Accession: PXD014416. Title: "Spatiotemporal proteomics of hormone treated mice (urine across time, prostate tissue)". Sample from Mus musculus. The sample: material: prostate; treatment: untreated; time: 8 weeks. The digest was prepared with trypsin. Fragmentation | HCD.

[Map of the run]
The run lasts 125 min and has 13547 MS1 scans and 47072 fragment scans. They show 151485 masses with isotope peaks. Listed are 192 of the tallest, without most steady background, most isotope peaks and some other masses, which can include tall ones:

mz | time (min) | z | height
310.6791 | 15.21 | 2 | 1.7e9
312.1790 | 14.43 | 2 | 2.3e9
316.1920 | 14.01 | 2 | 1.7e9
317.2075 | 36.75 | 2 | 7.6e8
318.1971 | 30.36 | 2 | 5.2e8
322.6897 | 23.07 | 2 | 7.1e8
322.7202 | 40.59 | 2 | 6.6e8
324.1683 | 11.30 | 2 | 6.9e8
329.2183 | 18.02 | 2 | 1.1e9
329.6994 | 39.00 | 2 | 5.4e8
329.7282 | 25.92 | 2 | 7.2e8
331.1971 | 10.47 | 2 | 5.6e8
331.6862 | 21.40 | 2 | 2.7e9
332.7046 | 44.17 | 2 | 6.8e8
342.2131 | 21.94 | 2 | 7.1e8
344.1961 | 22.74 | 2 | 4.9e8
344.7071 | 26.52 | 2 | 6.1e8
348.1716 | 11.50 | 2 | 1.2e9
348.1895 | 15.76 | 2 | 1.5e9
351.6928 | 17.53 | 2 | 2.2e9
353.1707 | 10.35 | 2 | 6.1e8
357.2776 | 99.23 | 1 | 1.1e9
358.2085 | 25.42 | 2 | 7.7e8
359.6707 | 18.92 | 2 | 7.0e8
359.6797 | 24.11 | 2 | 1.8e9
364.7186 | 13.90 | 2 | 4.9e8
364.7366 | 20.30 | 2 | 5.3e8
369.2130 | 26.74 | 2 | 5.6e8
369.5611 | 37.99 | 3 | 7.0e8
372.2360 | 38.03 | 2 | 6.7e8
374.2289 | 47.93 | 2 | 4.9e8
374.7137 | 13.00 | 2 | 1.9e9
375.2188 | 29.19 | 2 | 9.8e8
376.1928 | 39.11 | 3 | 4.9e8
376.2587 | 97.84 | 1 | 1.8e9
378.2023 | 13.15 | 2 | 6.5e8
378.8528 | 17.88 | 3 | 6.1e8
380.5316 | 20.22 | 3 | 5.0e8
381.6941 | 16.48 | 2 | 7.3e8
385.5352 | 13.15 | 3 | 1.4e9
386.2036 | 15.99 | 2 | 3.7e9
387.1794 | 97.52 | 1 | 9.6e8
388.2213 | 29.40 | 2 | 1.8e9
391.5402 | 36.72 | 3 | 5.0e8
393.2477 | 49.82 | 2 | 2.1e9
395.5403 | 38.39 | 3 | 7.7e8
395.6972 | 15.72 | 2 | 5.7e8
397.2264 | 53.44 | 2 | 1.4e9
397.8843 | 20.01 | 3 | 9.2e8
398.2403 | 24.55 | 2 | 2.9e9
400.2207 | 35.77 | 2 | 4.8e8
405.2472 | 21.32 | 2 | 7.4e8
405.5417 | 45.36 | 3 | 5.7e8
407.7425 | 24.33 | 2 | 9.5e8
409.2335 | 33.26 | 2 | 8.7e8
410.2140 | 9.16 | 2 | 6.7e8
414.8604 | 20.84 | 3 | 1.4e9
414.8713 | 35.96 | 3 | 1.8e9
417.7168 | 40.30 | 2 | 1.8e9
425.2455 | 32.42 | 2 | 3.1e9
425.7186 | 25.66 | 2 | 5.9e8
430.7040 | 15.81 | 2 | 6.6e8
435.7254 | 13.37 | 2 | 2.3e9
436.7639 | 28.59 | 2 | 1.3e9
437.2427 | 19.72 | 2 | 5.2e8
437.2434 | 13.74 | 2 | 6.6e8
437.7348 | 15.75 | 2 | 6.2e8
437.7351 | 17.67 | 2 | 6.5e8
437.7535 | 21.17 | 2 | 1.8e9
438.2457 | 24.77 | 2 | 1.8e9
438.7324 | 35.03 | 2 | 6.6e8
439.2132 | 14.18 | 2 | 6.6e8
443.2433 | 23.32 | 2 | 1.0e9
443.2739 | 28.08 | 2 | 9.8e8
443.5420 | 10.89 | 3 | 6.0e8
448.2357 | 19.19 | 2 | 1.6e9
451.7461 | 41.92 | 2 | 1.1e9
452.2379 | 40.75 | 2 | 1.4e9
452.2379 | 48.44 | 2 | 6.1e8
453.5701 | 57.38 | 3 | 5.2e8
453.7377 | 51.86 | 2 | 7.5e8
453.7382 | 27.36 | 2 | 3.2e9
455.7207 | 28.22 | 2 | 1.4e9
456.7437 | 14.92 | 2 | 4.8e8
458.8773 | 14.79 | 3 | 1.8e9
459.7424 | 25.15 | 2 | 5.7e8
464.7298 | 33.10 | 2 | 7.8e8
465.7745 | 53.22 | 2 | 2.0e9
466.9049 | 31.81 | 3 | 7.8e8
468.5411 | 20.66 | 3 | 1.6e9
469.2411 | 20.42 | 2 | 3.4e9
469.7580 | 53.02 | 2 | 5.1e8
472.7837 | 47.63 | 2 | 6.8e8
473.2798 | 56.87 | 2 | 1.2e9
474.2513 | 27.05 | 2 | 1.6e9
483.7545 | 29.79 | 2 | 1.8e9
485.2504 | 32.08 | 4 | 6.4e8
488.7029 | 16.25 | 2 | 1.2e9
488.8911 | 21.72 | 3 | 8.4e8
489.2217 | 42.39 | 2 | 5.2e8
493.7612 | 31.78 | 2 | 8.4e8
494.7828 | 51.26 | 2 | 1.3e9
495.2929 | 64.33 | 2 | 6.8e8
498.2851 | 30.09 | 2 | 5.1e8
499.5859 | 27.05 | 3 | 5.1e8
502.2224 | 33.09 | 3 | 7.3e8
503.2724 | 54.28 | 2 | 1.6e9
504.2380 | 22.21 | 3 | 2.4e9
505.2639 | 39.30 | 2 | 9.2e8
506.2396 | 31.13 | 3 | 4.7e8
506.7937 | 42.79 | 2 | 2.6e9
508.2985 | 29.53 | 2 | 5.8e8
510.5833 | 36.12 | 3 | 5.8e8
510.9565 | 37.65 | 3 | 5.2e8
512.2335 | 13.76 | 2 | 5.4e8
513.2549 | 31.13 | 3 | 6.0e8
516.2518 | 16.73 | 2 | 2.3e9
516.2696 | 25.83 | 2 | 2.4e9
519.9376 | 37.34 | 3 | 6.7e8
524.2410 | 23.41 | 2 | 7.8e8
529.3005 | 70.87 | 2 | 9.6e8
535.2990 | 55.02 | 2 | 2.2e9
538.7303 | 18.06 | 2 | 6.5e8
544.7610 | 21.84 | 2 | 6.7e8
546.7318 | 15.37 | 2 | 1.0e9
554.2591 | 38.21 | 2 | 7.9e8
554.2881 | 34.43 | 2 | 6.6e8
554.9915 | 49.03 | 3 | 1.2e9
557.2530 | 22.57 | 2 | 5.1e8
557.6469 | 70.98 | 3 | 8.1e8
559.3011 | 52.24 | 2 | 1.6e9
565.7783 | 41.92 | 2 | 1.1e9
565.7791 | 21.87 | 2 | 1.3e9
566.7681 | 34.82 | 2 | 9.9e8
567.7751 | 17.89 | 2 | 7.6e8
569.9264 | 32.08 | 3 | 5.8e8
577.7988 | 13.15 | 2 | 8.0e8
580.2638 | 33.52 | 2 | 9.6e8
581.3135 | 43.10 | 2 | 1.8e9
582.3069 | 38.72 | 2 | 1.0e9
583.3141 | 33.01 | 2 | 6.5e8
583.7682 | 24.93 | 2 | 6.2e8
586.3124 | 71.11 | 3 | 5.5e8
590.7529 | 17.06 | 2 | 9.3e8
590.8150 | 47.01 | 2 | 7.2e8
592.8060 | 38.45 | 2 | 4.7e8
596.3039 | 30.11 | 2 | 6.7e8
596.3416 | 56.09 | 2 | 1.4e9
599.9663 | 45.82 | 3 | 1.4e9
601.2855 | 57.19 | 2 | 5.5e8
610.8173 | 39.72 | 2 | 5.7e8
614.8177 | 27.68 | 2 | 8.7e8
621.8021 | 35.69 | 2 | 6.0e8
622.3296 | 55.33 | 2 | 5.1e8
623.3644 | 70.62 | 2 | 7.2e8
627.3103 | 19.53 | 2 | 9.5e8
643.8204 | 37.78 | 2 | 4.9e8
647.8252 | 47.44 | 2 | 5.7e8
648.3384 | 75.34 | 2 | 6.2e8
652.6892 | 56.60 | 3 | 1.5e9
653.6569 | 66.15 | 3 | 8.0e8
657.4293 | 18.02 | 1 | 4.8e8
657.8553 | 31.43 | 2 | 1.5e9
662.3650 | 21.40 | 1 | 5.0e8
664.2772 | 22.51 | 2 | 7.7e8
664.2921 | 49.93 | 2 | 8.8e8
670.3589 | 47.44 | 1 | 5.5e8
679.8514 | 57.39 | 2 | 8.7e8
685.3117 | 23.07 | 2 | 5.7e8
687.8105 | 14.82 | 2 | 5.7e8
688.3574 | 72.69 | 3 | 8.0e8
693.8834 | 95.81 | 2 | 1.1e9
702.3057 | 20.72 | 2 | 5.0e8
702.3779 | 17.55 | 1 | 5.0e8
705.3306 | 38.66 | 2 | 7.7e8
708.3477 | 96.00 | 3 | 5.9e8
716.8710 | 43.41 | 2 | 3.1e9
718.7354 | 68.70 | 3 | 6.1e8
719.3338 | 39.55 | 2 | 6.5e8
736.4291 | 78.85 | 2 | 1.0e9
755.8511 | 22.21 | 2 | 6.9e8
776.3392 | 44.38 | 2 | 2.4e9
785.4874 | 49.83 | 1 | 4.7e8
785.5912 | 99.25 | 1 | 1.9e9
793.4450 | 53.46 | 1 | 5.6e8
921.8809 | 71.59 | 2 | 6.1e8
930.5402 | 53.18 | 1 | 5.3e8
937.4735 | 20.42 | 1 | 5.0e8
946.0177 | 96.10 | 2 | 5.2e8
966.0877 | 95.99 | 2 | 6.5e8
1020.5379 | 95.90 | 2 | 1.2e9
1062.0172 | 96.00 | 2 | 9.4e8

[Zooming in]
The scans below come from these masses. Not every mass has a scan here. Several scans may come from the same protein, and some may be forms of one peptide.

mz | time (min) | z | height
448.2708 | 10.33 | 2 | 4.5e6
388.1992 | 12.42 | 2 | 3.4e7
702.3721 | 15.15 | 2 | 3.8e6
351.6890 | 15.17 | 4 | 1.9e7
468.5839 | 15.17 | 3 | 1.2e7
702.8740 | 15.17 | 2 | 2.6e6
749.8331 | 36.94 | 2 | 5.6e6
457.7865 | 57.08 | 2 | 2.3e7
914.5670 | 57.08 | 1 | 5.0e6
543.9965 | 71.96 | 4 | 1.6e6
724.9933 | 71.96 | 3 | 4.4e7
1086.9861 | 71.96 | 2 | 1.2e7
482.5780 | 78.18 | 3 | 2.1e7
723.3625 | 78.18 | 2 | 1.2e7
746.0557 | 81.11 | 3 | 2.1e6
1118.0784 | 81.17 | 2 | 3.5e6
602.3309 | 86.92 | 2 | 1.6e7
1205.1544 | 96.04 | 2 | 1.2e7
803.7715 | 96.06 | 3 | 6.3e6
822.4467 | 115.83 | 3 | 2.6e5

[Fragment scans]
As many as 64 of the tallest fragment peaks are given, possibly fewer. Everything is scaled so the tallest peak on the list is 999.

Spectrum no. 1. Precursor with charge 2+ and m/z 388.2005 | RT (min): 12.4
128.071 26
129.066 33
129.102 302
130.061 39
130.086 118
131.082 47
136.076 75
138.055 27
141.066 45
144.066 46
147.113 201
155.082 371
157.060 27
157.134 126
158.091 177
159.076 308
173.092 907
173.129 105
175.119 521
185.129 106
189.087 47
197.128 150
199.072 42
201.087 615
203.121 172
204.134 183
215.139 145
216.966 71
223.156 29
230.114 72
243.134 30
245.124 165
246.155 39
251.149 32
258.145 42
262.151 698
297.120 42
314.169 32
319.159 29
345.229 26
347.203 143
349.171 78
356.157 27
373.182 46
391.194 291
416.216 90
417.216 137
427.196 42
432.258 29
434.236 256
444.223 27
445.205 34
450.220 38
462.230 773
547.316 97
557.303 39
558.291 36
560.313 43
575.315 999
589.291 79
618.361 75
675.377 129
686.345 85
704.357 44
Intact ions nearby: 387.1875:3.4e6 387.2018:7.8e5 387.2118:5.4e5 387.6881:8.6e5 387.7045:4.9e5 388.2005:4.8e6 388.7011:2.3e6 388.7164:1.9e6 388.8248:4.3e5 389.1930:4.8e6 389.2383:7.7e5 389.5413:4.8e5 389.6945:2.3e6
Top candidate: AELAESR 99%
Peak labels: y1 175.119, y2 262.151, y3 391.194, y4 462.230, y5 575.315, y6 704.357, b2 201.087, b3 314.169, y1-NH3 158.091, y2-NH3 245.124, y3-H2O 373.182, y4-H2O 444.223, y4-NH3 445.205, y5-H2O 557.303, y5-NH3 558.291, y6-H2O 686.345, a2 173.092, LA-CO internal 157.134, LA internal 185.129, EL-CO internal 215.139, EL internal 243.134

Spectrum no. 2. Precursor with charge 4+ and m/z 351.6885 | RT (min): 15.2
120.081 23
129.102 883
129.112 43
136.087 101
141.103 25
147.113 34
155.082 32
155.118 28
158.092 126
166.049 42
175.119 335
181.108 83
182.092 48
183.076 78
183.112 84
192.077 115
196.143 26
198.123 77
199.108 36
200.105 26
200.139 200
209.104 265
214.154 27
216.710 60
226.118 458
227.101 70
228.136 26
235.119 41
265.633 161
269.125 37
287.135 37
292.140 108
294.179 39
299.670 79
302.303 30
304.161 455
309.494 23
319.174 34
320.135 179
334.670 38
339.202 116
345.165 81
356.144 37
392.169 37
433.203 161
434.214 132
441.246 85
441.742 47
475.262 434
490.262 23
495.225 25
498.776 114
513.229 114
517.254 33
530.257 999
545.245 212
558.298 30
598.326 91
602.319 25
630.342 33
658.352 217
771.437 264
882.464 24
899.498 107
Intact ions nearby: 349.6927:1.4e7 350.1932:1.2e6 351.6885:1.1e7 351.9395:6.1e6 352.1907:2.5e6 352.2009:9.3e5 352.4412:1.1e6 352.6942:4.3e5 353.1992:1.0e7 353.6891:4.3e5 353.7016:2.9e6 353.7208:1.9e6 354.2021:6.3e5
Top candidate: AQAHPQLKPEER 99%
Peak labels: y1 175.119, y2 304.161, y3 433.203, y4 530.257, y4^2 265.633, y5 658.352, y6 771.437, y7 899.498, y8^2 498.776, b2 200.105, y1-NH3 158.092, y2-NH3 287.135, y4-NH3 513.229, y7-NH3 882.464, y7-H2O^2 441.246, y7-NH3^2 441.742, y8-NH3^2 490.262, y9-H2O^2 558.298, b2-H2O 182.092, b2-NH3 183.076, AH-CO internal 181.108, PQ-CO internal 198.123, PE-CO internal 199.108, AH internal 209.104, PQ internal 226.118, PE internal 227.101, HP internal 235.119, PQL internal 339.202, PEE internal 356.144, QAHP internal 434.214, immonium R 129.112

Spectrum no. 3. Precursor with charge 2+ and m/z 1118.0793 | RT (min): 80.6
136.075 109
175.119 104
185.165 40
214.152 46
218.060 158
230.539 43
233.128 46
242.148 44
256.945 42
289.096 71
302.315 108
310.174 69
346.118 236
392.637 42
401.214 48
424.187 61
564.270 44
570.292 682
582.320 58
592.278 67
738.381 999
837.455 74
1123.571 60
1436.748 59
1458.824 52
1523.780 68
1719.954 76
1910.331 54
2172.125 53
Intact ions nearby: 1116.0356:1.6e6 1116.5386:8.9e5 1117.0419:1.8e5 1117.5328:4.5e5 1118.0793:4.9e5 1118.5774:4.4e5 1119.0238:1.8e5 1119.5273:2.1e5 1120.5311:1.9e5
Top candidate: GC(+57.02)QLGPVSVTITNAVPAPYYK 90%
Peak labels: y2 310.174, y4 570.292, y6 738.381, y7 837.455, y10 1123.571, y14 1523.780, y16 1719.954, b2 218.060, b3 346.118, QL internal 242.148, C(+57.02)Q internal 289.096, PYY internal 424.187, PAPYY internal 592.278, immonium Y 136.075

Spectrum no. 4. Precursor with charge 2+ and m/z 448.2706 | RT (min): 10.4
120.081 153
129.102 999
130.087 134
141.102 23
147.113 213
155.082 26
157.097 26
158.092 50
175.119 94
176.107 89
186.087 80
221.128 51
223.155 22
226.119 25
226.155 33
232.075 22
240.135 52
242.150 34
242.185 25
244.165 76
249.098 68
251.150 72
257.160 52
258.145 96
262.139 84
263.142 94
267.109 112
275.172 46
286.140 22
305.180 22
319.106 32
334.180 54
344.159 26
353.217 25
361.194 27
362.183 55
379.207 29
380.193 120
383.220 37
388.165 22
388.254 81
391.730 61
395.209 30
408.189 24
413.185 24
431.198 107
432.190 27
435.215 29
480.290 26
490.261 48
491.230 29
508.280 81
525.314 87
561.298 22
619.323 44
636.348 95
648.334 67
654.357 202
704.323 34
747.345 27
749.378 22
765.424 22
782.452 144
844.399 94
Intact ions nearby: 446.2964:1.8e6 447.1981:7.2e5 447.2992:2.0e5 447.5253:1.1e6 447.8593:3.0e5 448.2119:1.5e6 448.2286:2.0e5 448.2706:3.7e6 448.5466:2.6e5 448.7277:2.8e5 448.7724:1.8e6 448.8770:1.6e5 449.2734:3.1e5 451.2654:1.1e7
Top candidate: IKEHLQK 98%
Peak labels: y1 147.113, y2 275.172, y3 388.254, y4 525.314, y5 654.357, y6 782.452, y6^2 391.730, b2 242.185, y1-H2O 129.102, y1-NH3 130.087, y2-H2O 257.160, y2-NH3 258.145, y5-H2O 636.348, y6-NH3 765.424, y6-NH3^2 383.220, b3-H2O 353.217, EHL-H2O internal 362.183, HLQ internal 379.207, EHL internal 380.193

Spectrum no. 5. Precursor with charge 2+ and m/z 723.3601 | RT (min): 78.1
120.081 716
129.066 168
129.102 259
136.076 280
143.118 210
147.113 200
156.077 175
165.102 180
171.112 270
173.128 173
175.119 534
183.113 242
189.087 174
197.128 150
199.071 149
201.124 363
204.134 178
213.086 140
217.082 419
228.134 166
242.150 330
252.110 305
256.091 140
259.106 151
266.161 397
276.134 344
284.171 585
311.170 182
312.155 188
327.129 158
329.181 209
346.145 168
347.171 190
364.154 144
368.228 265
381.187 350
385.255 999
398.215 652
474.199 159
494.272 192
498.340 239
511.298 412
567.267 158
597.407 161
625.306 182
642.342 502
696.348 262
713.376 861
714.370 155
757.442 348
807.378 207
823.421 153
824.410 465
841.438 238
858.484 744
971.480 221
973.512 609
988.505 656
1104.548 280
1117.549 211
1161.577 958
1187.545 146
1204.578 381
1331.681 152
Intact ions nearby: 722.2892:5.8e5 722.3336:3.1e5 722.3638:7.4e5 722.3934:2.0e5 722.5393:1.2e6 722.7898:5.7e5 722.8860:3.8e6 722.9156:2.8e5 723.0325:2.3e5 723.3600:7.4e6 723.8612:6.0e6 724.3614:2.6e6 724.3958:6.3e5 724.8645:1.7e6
Top candidate: GALSEFQAMLNHK 99%
Peak labels: y1 147.113, y2 284.171, y3 398.215, y4 511.298, y5 642.342, y6 713.376, y7 841.438, y8 988.505, y9 1117.549, y10 1204.578, b2 129.066, b3 242.150, b4 329.181, y1-H2O 129.102, y2-H2O 266.161, y3-NH3 381.187, y4-NH3 494.272, y5-NH3 625.306, y6-NH3 696.348, y7-NH3 824.410, y8-NH3 971.480, y10-NH3 1187.545, b4-H2O 311.170, LS-CO internal 173.128, LS-H2O internal 183.113, SE-CO internal 189.087, SE-H2O internal 199.071, LS internal 201.124, SE internal 217.082, LN internal 228.134, NH internal 252.110, FQ internal 276.134, FQA internal 347.171, immonium F 120.081

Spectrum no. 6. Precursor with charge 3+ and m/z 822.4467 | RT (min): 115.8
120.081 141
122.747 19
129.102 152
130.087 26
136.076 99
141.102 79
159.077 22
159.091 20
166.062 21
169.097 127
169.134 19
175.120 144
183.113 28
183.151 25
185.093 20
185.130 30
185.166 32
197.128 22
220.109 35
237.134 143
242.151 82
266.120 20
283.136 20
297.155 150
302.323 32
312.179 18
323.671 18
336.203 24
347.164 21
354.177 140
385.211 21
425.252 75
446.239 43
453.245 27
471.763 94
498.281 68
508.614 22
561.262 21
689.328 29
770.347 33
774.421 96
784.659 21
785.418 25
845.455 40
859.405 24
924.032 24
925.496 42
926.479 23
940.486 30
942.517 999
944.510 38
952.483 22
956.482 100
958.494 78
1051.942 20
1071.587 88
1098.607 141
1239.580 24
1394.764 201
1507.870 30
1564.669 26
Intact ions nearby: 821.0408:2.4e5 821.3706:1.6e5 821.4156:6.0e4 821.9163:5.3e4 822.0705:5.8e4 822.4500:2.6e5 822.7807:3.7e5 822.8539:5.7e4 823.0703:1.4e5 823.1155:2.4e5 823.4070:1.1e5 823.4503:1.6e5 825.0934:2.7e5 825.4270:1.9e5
Top candidate: LGVDGAGFLQIPAQGVPAYLSVHR 90%
Peak labels: y1 175.120, y2 312.179, y4 498.281, y6 774.421, y7 845.455, y8 942.517, y8^2 471.763, y10 1098.607, y13 1394.764, b4 385.211, b10 958.494, b11 1071.587, y8-NH3 925.496, b10-H2O 940.486, PA-CO internal 141.102, PA internal 169.097, VP-CO internal 169.134, VP internal 197.128, VH internal 237.134, LQ internal 242.151, PAQ internal 297.155, PAQG internal 354.177, GFLQ internal 446.239, PAQGV internal 453.245, immonium F 120.081, immonium Y 136.076

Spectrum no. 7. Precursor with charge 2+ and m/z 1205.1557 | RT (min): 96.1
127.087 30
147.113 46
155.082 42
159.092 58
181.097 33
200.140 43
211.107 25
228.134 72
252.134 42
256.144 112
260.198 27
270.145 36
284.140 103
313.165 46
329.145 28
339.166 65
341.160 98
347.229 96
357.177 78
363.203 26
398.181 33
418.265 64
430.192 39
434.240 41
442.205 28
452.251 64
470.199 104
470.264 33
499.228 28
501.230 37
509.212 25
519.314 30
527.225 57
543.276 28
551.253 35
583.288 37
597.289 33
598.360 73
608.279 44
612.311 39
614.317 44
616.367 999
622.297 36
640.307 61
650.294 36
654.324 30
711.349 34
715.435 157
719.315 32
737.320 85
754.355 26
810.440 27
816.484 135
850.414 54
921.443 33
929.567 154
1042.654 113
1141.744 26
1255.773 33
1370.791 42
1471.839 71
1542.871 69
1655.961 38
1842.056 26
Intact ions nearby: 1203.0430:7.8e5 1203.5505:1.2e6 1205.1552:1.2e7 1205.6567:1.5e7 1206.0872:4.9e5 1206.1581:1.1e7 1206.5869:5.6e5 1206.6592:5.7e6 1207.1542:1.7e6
Top candidate: NLGPWGELATDNVILTVPTASLK 99%
Peak labels: y1 147.113, y2 260.198, y3 347.229, y4 418.265, y5 519.314, y6 616.367, y7 715.435, y8 816.484, y9 929.567, y10 1042.654, y12 1255.773, y13 1370.791, y14 1471.839, y15 1542.871, y16 1655.961, b2 228.134, b7 754.355, y6-H2O 598.360, b2-NH3 211.107, b6-NH3 608.279, b7-NH3 737.320, b8-NH3 850.414, b9-NH3 921.443, a2 200.140, GP-CO internal 127.087, GP internal 155.082, PTA-H2O internal 252.134, PW-CO internal 256.144, PTA internal 270.145, PW internal 284.140, DNV internal 329.145, GPW internal 341.160, PTAS internal 357.177, GPWG internal 398.181, TDNV internal 430.192, PTASL internal 470.264, PWGEL internal 583.288, PWGELA internal 654.324, immonium W 159.092

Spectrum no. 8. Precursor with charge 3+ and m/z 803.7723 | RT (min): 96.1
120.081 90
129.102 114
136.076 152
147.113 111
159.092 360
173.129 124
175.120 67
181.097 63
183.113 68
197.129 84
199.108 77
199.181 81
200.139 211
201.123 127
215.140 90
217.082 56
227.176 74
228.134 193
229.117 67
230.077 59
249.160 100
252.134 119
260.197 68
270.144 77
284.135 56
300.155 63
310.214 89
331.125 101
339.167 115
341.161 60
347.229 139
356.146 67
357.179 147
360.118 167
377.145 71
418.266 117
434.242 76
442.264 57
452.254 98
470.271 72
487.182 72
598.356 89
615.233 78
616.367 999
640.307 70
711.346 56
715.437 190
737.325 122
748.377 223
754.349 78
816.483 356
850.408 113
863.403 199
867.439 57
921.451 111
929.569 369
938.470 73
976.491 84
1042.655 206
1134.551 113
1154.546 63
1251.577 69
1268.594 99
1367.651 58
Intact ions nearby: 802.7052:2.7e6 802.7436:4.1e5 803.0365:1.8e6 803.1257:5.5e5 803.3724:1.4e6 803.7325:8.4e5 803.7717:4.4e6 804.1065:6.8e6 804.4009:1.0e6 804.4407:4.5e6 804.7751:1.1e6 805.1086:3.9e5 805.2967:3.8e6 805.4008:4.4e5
Same neutral mass as scan 7, at another charge and at about the same time. The peaks in common include that scan's y2, y3, y4, y6, y7, y8, y9 and y10.
Top candidate: NLGPWGELATDNVILTVPTASLK 99%
Peak labels: y1 147.113, y2 260.197, y3 347.229, y4 418.266, y6 616.367, y7 715.437, y8 816.483, y9 929.569, y10 1042.655, b2 228.134, b7 754.349, b8 867.439, b9 938.470, b11 1154.546, b12 1268.594, b13 1367.651, y1-H2O 129.102, y4-NH3^2 201.123, y6-H2O 598.356, b7-NH3 737.325, b8-NH3 850.408, b9-NH3 921.451, b12-NH3 1251.577, a2 200.139, PT-H2O internal 181.097, VP internal 197.129, PT internal 199.108, IL-CO internal 199.181, LT internal 215.140, TD internal 217.082, IL internal 227.176, DN internal 230.077, PTA-H2O internal 252.134, PTA internal 270.144, GEL internal 300.155, TDN internal 331.125, GPW internal 341.161, PTAS internal 357.179, immonium W 159.092

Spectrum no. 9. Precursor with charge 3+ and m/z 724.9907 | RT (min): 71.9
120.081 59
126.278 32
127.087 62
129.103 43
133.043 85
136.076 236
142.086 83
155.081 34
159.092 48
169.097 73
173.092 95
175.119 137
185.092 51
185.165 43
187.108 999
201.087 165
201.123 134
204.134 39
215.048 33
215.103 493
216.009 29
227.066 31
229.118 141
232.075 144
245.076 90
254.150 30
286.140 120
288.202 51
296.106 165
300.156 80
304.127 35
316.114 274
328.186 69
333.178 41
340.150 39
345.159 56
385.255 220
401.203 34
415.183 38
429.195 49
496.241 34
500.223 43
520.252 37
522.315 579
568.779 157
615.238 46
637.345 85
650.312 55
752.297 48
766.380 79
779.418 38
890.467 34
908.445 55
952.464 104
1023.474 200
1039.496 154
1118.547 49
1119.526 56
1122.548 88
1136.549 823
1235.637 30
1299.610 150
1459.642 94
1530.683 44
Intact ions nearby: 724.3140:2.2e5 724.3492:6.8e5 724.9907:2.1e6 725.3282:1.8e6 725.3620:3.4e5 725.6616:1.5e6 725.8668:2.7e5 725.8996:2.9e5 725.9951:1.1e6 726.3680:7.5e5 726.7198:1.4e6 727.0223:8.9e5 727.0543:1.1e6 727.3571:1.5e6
Top candidate: DVAEDLAC(+57.02)YPSWEDHPLR 99%
Peak labels: y1 175.119, y2 288.202, y3 385.255, y4 522.315, y5 637.345, y6 766.380, y7 952.464, y8 1039.496, y8^2 520.252, y9 1136.549, y9^2 568.779, y10 1299.610, y10^2 650.312, y11 1459.642, y12 1530.683, b2 215.103, b3 286.140, b4 415.183, y9-H2O 1118.547, y9-NH3 1119.526, a2 187.108, AE-CO internal 173.092, PS internal 185.092, AE internal 201.087, DL-CO internal 201.123, ED-H2O internal 227.066, DL internal 229.118, AC(+57.02) internal 232.075, ED internal 245.076, VAE internal 300.156, AED internal 316.114, LAC(+57.02) internal 345.159, AEDL internal 429.195, PSWED internal 615.238, PSWEDH internal 752.297, immonium C(cam) 133.043, immonium Y 136.076, immonium W 159.092
Apparently also in the isolation window: VDLVDENFTELR, charge 2, m/z 725.36; its peaks: b3 328.186, y7 908.445, y8 1023.474, y9 1122.548

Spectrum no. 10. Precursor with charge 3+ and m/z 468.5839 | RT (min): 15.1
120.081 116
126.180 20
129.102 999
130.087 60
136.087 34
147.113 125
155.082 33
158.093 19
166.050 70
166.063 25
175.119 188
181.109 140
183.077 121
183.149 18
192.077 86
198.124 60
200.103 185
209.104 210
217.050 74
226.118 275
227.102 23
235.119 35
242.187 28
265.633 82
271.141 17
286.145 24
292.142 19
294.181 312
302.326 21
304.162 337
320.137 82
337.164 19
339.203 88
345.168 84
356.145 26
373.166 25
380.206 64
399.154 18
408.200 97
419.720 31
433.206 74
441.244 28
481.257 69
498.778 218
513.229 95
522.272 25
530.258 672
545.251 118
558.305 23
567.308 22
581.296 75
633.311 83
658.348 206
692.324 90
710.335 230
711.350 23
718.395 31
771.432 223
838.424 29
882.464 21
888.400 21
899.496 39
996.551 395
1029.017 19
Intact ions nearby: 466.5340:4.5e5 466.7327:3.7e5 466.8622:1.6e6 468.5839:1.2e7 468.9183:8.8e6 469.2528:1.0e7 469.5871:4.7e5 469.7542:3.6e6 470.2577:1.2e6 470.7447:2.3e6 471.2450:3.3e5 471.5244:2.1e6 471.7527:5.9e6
Same neutral mass as scan 2, at another charge and at about the same time. The peaks in common include scan 2's y2, y3, y4, y4^2, y5, y6, y7 and y8^2.
Top candidate: AQAHPQLKPEER 99%
Peak labels: y1 175.119, y2 304.162, y3 433.206, y4 530.258, y4^2 265.633, y5 658.348, y6 771.432, y7 899.496, y8 996.551, y8^2 498.778, y9^2 567.308, b2 200.103, b3 271.141, b4 408.200, b6 633.311, y1-NH3 158.093, y4-NH3 513.229, y7-NH3 882.464, y7-H2O^2 441.244, y9-H2O^2 558.305, b2-NH3 183.077, a4 380.206, AH-CO internal 181.109, PQ-CO internal 198.124, AH internal 209.104, PQ internal 226.118, PE internal 227.102, HP internal 235.119, LK internal 242.187, QAH internal 337.164, PQL internal 339.203, PEE internal 356.145

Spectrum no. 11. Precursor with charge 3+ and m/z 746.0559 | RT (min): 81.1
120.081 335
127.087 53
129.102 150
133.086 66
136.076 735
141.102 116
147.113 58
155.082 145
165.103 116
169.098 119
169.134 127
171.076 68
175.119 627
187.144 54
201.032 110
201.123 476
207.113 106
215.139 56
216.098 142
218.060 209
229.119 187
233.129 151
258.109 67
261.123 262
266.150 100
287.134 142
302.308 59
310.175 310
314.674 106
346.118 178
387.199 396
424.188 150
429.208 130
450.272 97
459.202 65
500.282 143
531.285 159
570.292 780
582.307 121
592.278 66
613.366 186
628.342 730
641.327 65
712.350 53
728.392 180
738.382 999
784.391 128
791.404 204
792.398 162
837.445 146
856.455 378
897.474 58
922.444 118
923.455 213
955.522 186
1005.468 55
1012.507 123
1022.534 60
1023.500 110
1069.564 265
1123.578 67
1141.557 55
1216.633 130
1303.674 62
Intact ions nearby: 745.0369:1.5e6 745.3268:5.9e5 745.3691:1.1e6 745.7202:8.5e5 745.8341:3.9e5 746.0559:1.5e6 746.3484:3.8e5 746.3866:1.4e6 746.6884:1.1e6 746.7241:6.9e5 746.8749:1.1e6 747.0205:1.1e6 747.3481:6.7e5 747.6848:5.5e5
Top candidate: GC(+57.02)QLGPVSVTITNAVPAPYYK picked at isotope +1 99%
Peak labels: y1 147.113, y2 310.175, y4 570.292, y5 641.327, y6 738.382, y7 837.445, y9 1022.534, y10 1123.578, b2 218.060, b3 346.118, b4 459.202, b7 712.350, y1-H2O 129.102, PAP internal 266.150, TNA internal 287.134, PYY internal 424.188, PAPYY internal 592.278, immonium Y 136.076

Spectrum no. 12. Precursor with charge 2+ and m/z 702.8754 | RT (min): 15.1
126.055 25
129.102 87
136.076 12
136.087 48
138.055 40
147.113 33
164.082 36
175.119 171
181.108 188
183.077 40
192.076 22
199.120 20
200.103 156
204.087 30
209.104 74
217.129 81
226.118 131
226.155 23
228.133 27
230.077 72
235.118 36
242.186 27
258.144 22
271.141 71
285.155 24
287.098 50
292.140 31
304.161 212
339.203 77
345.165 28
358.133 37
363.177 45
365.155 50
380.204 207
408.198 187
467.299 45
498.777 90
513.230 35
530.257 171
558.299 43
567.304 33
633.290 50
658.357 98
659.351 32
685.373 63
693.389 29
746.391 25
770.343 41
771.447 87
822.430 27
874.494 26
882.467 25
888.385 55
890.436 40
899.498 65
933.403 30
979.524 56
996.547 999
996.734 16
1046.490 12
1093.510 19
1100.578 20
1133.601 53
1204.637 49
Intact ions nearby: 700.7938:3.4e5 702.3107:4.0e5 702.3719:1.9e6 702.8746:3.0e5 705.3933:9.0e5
Top candidate: AQAHPQLKPEER picked at isotope +1 99%
Peak labels: y1 175.119, y2 304.161, y4 530.257, y5 658.357, y6 771.447, y7 899.498, y8 996.547, y8^2 498.777, y9 1133.601, y9^2 567.304, y10 1204.637, b2 200.103, b3 271.141, b4 408.198, b7 746.391, b8 874.494, b10 1100.578, y4-NH3 513.230, y7-NH3 882.467, y8-NH3 979.524, y9-H2O^2 558.299, b2-NH3 183.077, a4 380.204, AH-CO internal 181.108, AH internal 209.104, PQ internal 226.118, KP internal 226.155, HP internal 235.118, LK internal 242.186, PQL internal 339.203, HPQ internal 363.177, PQLK internal 467.299, PQLKPE internal 693.389

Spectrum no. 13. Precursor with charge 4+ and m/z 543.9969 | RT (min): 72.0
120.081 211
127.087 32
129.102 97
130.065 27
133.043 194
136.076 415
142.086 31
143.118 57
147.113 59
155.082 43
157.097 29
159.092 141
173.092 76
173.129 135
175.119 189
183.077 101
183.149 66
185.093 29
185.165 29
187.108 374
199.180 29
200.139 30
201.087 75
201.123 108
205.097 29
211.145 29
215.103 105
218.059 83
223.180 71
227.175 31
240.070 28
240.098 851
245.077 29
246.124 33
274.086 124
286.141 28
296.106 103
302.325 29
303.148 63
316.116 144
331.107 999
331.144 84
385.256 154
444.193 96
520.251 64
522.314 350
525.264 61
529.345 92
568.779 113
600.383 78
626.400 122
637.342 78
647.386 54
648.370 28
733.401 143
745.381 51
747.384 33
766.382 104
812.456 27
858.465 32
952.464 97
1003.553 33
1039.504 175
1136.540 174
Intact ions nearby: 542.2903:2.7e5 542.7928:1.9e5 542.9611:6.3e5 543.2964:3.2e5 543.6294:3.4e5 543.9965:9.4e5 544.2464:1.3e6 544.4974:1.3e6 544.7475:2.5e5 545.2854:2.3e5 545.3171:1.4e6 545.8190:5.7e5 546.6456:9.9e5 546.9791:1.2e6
Same neutral mass as scan 9, in a different charge state and at about the same time. Shared peaks include scan 9's y4, y5, y6, y7, y8, y8^2, y9 and y9^2.
Top candidate: DVAEDLAC(+57.02)YPSWEDHPLR 99%
Peak labels: y1 175.119, y3 385.256, y4 522.314, y5 637.342, y6 766.382, y7 952.464, y8 1039.504, y8^2 520.251, y9 1136.540, y9^2 568.779, b2 215.103, b3 286.141, a2 187.108, AED internal 316.116, immonium C(cam) 133.043, immonium Y 136.076, immonium W 159.092

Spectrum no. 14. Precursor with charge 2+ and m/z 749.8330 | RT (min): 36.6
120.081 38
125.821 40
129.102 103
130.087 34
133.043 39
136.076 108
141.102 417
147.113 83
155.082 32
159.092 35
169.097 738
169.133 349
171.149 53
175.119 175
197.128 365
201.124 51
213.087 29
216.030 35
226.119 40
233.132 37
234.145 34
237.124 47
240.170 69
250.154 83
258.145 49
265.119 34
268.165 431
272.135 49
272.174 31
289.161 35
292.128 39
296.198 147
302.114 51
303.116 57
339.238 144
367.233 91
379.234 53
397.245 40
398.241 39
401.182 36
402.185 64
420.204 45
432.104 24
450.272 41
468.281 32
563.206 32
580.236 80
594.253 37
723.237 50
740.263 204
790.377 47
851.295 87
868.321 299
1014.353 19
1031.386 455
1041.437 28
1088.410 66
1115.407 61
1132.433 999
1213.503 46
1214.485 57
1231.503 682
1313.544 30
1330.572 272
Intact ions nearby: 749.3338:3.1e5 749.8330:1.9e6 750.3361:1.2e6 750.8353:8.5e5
Top candidate: APVVTYQC(+57.02)C(+57.02)MNR 99%
Peak labels: y1 175.119, y2 289.161, y3 420.204, y4 580.236, y5 740.263, y6 868.321, y7 1031.386, y8 1132.433, y9 1231.503, y10 1330.572, b2 169.097, b3 268.165, b4 367.233, b5 468.281, y2-NH3 272.135, y4-NH3 563.206, y5-NH3 723.237, y6-NH3 851.295, y7-NH3 1014.353, y8-NH3 1115.407, y9-NH3 1214.485, y10-NH3 1313.544, b3-H2O 250.154, b5-H2O 450.272, a2 141.102, a3 240.170, a4 339.238, PV-CO internal 169.133, PV internal 197.128, VT internal 201.124, TY-CO internal 237.124, TY internal 265.119, YQ internal 292.128, PVV internal 296.198, PVVT internal 397.245, immonium C(cam) 133.043, immonium Y 136.076

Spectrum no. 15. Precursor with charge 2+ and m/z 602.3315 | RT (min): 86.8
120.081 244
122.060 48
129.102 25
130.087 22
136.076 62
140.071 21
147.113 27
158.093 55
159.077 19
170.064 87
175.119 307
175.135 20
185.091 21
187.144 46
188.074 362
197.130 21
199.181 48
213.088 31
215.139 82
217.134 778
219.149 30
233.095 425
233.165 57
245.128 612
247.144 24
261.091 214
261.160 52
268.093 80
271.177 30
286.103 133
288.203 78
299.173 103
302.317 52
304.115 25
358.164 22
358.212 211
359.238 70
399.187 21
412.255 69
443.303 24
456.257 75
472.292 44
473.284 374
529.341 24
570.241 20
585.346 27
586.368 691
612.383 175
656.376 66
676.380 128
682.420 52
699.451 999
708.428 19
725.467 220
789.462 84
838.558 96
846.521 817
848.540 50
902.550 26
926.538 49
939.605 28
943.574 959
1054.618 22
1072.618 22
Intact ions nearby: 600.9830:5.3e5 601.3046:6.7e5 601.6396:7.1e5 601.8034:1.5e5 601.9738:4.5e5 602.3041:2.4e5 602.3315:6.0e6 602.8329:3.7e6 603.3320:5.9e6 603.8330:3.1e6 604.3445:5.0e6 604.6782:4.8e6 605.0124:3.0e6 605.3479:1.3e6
Top candidate: MEPFLLNAIR 99%
Peak labels: y1 175.119, y2 288.203, y3 359.238, y4 473.284, y5 586.368, y6 699.451, y7 846.521, y8 943.574, y8^2 472.292, y9 1072.618, b2 261.091, y1-NH3 158.093, y2-NH3 271.177, y4-NH3 456.257, y6-NH3 682.420, y8-NH3 926.538, a2 233.095, PF-CO internal 217.134, FL-CO internal 233.165, PF internal 245.128, FL internal 261.160, LNA internal 299.173, PFL internal 358.212, LLNA internal 412.255, PFLLNA internal 656.376, immonium F 120.081

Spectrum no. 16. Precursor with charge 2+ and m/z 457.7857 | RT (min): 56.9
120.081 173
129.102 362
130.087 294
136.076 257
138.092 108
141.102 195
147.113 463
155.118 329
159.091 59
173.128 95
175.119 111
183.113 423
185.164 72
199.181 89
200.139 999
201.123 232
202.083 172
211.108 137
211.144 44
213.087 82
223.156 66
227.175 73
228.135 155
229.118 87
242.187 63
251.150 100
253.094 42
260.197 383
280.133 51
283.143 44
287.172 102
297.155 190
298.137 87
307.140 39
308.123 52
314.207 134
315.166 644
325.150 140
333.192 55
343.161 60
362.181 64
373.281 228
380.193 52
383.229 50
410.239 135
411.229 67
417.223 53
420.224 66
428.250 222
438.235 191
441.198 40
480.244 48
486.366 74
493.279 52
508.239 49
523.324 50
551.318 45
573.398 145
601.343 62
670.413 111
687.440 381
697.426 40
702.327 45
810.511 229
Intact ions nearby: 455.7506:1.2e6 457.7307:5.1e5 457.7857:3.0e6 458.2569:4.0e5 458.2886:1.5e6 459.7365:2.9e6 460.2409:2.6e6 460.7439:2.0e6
Top candidate: NLNSLLLK 99%
Peak labels: y1 147.113, y2 260.197, y3 373.281, y4 486.366, y5 573.398, y6 687.440, b2 228.135, y1-H2O 129.102, y1-NH3 130.087, y2-H2O 242.187, y6-NH3 670.413, b2-NH3 211.108, b3-NH3 325.150, a2 200.139, LNS-H2O internal 297.155, SLL internal 314.207, LNS internal 315.166, LNSL internal 428.250

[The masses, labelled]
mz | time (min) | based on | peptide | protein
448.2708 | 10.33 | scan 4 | IKEHLQK | Tcaf2 (or a close relative)
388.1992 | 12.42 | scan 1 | AELAESR | Tpm3-rs7
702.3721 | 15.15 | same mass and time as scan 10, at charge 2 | AQAHPQLKPEER | Tcaf2
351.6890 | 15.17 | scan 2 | AQAHPQLKPEER | Tcaf2
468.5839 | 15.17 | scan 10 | AQAHPQLKPEER | Tcaf2
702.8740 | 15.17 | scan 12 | AQAHPQLKPEER picked at isotope +1 | Tcaf2
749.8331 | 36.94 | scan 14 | APVVTYQC(+57.02)C(+57.02)MNR | Tcaf2
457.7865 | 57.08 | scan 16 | NLNSLLLK | Tcaf2
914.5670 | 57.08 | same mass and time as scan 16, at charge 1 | NLNSLLLK | Tcaf2
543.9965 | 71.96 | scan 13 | DVAEDLAC(+57.02)YPSWEDHPLR | Tcaf2
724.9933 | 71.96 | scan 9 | DVAEDLAC(+57.02)YPSWEDHPLR | Tcaf2
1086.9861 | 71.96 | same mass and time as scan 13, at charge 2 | DVAEDLAC(+57.02)YPSWEDHPLR | Tcaf2
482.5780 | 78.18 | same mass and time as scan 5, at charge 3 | GALSEFQAMLNHK | Tcaf2
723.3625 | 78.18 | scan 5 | GALSEFQAMLNHK | Tcaf2
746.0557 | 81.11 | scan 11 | GC(+57.02)QLGPVSVTITNAVPAPYYK picked at isotope +1 | Tcaf2
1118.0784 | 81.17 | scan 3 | GC(+57.02)QLGPVSVTITNAVPAPYYK | Tcaf2
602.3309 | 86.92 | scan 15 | MEPFLLNAIR | Tcaf2
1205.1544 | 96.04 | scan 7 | NLGPWGELATDNVILTVPTASLK | Tcaf2
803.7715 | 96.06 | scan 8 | NLGPWGELATDNVILTVPTASLK | Tcaf2
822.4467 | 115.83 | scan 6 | LGVDGAGFLQIPAQGVPAYLSVHR | Tcaf2

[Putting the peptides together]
- Scans 2, 3, 4, 5, 6, 7, 8, 9, 10, 11, 12, 13, 14, 15 and 16: 10 peptides of TRPM8 channel-associated factor 2 (Tcaf2, Q921K8). These scans cover residues 283-292, 310-317, 417-429, 441-464, 591-602, 622-642, 658-680, 797-808, 812-818 and 896-913 of its 919 residues. 1 of the peptides could also come from a close relative.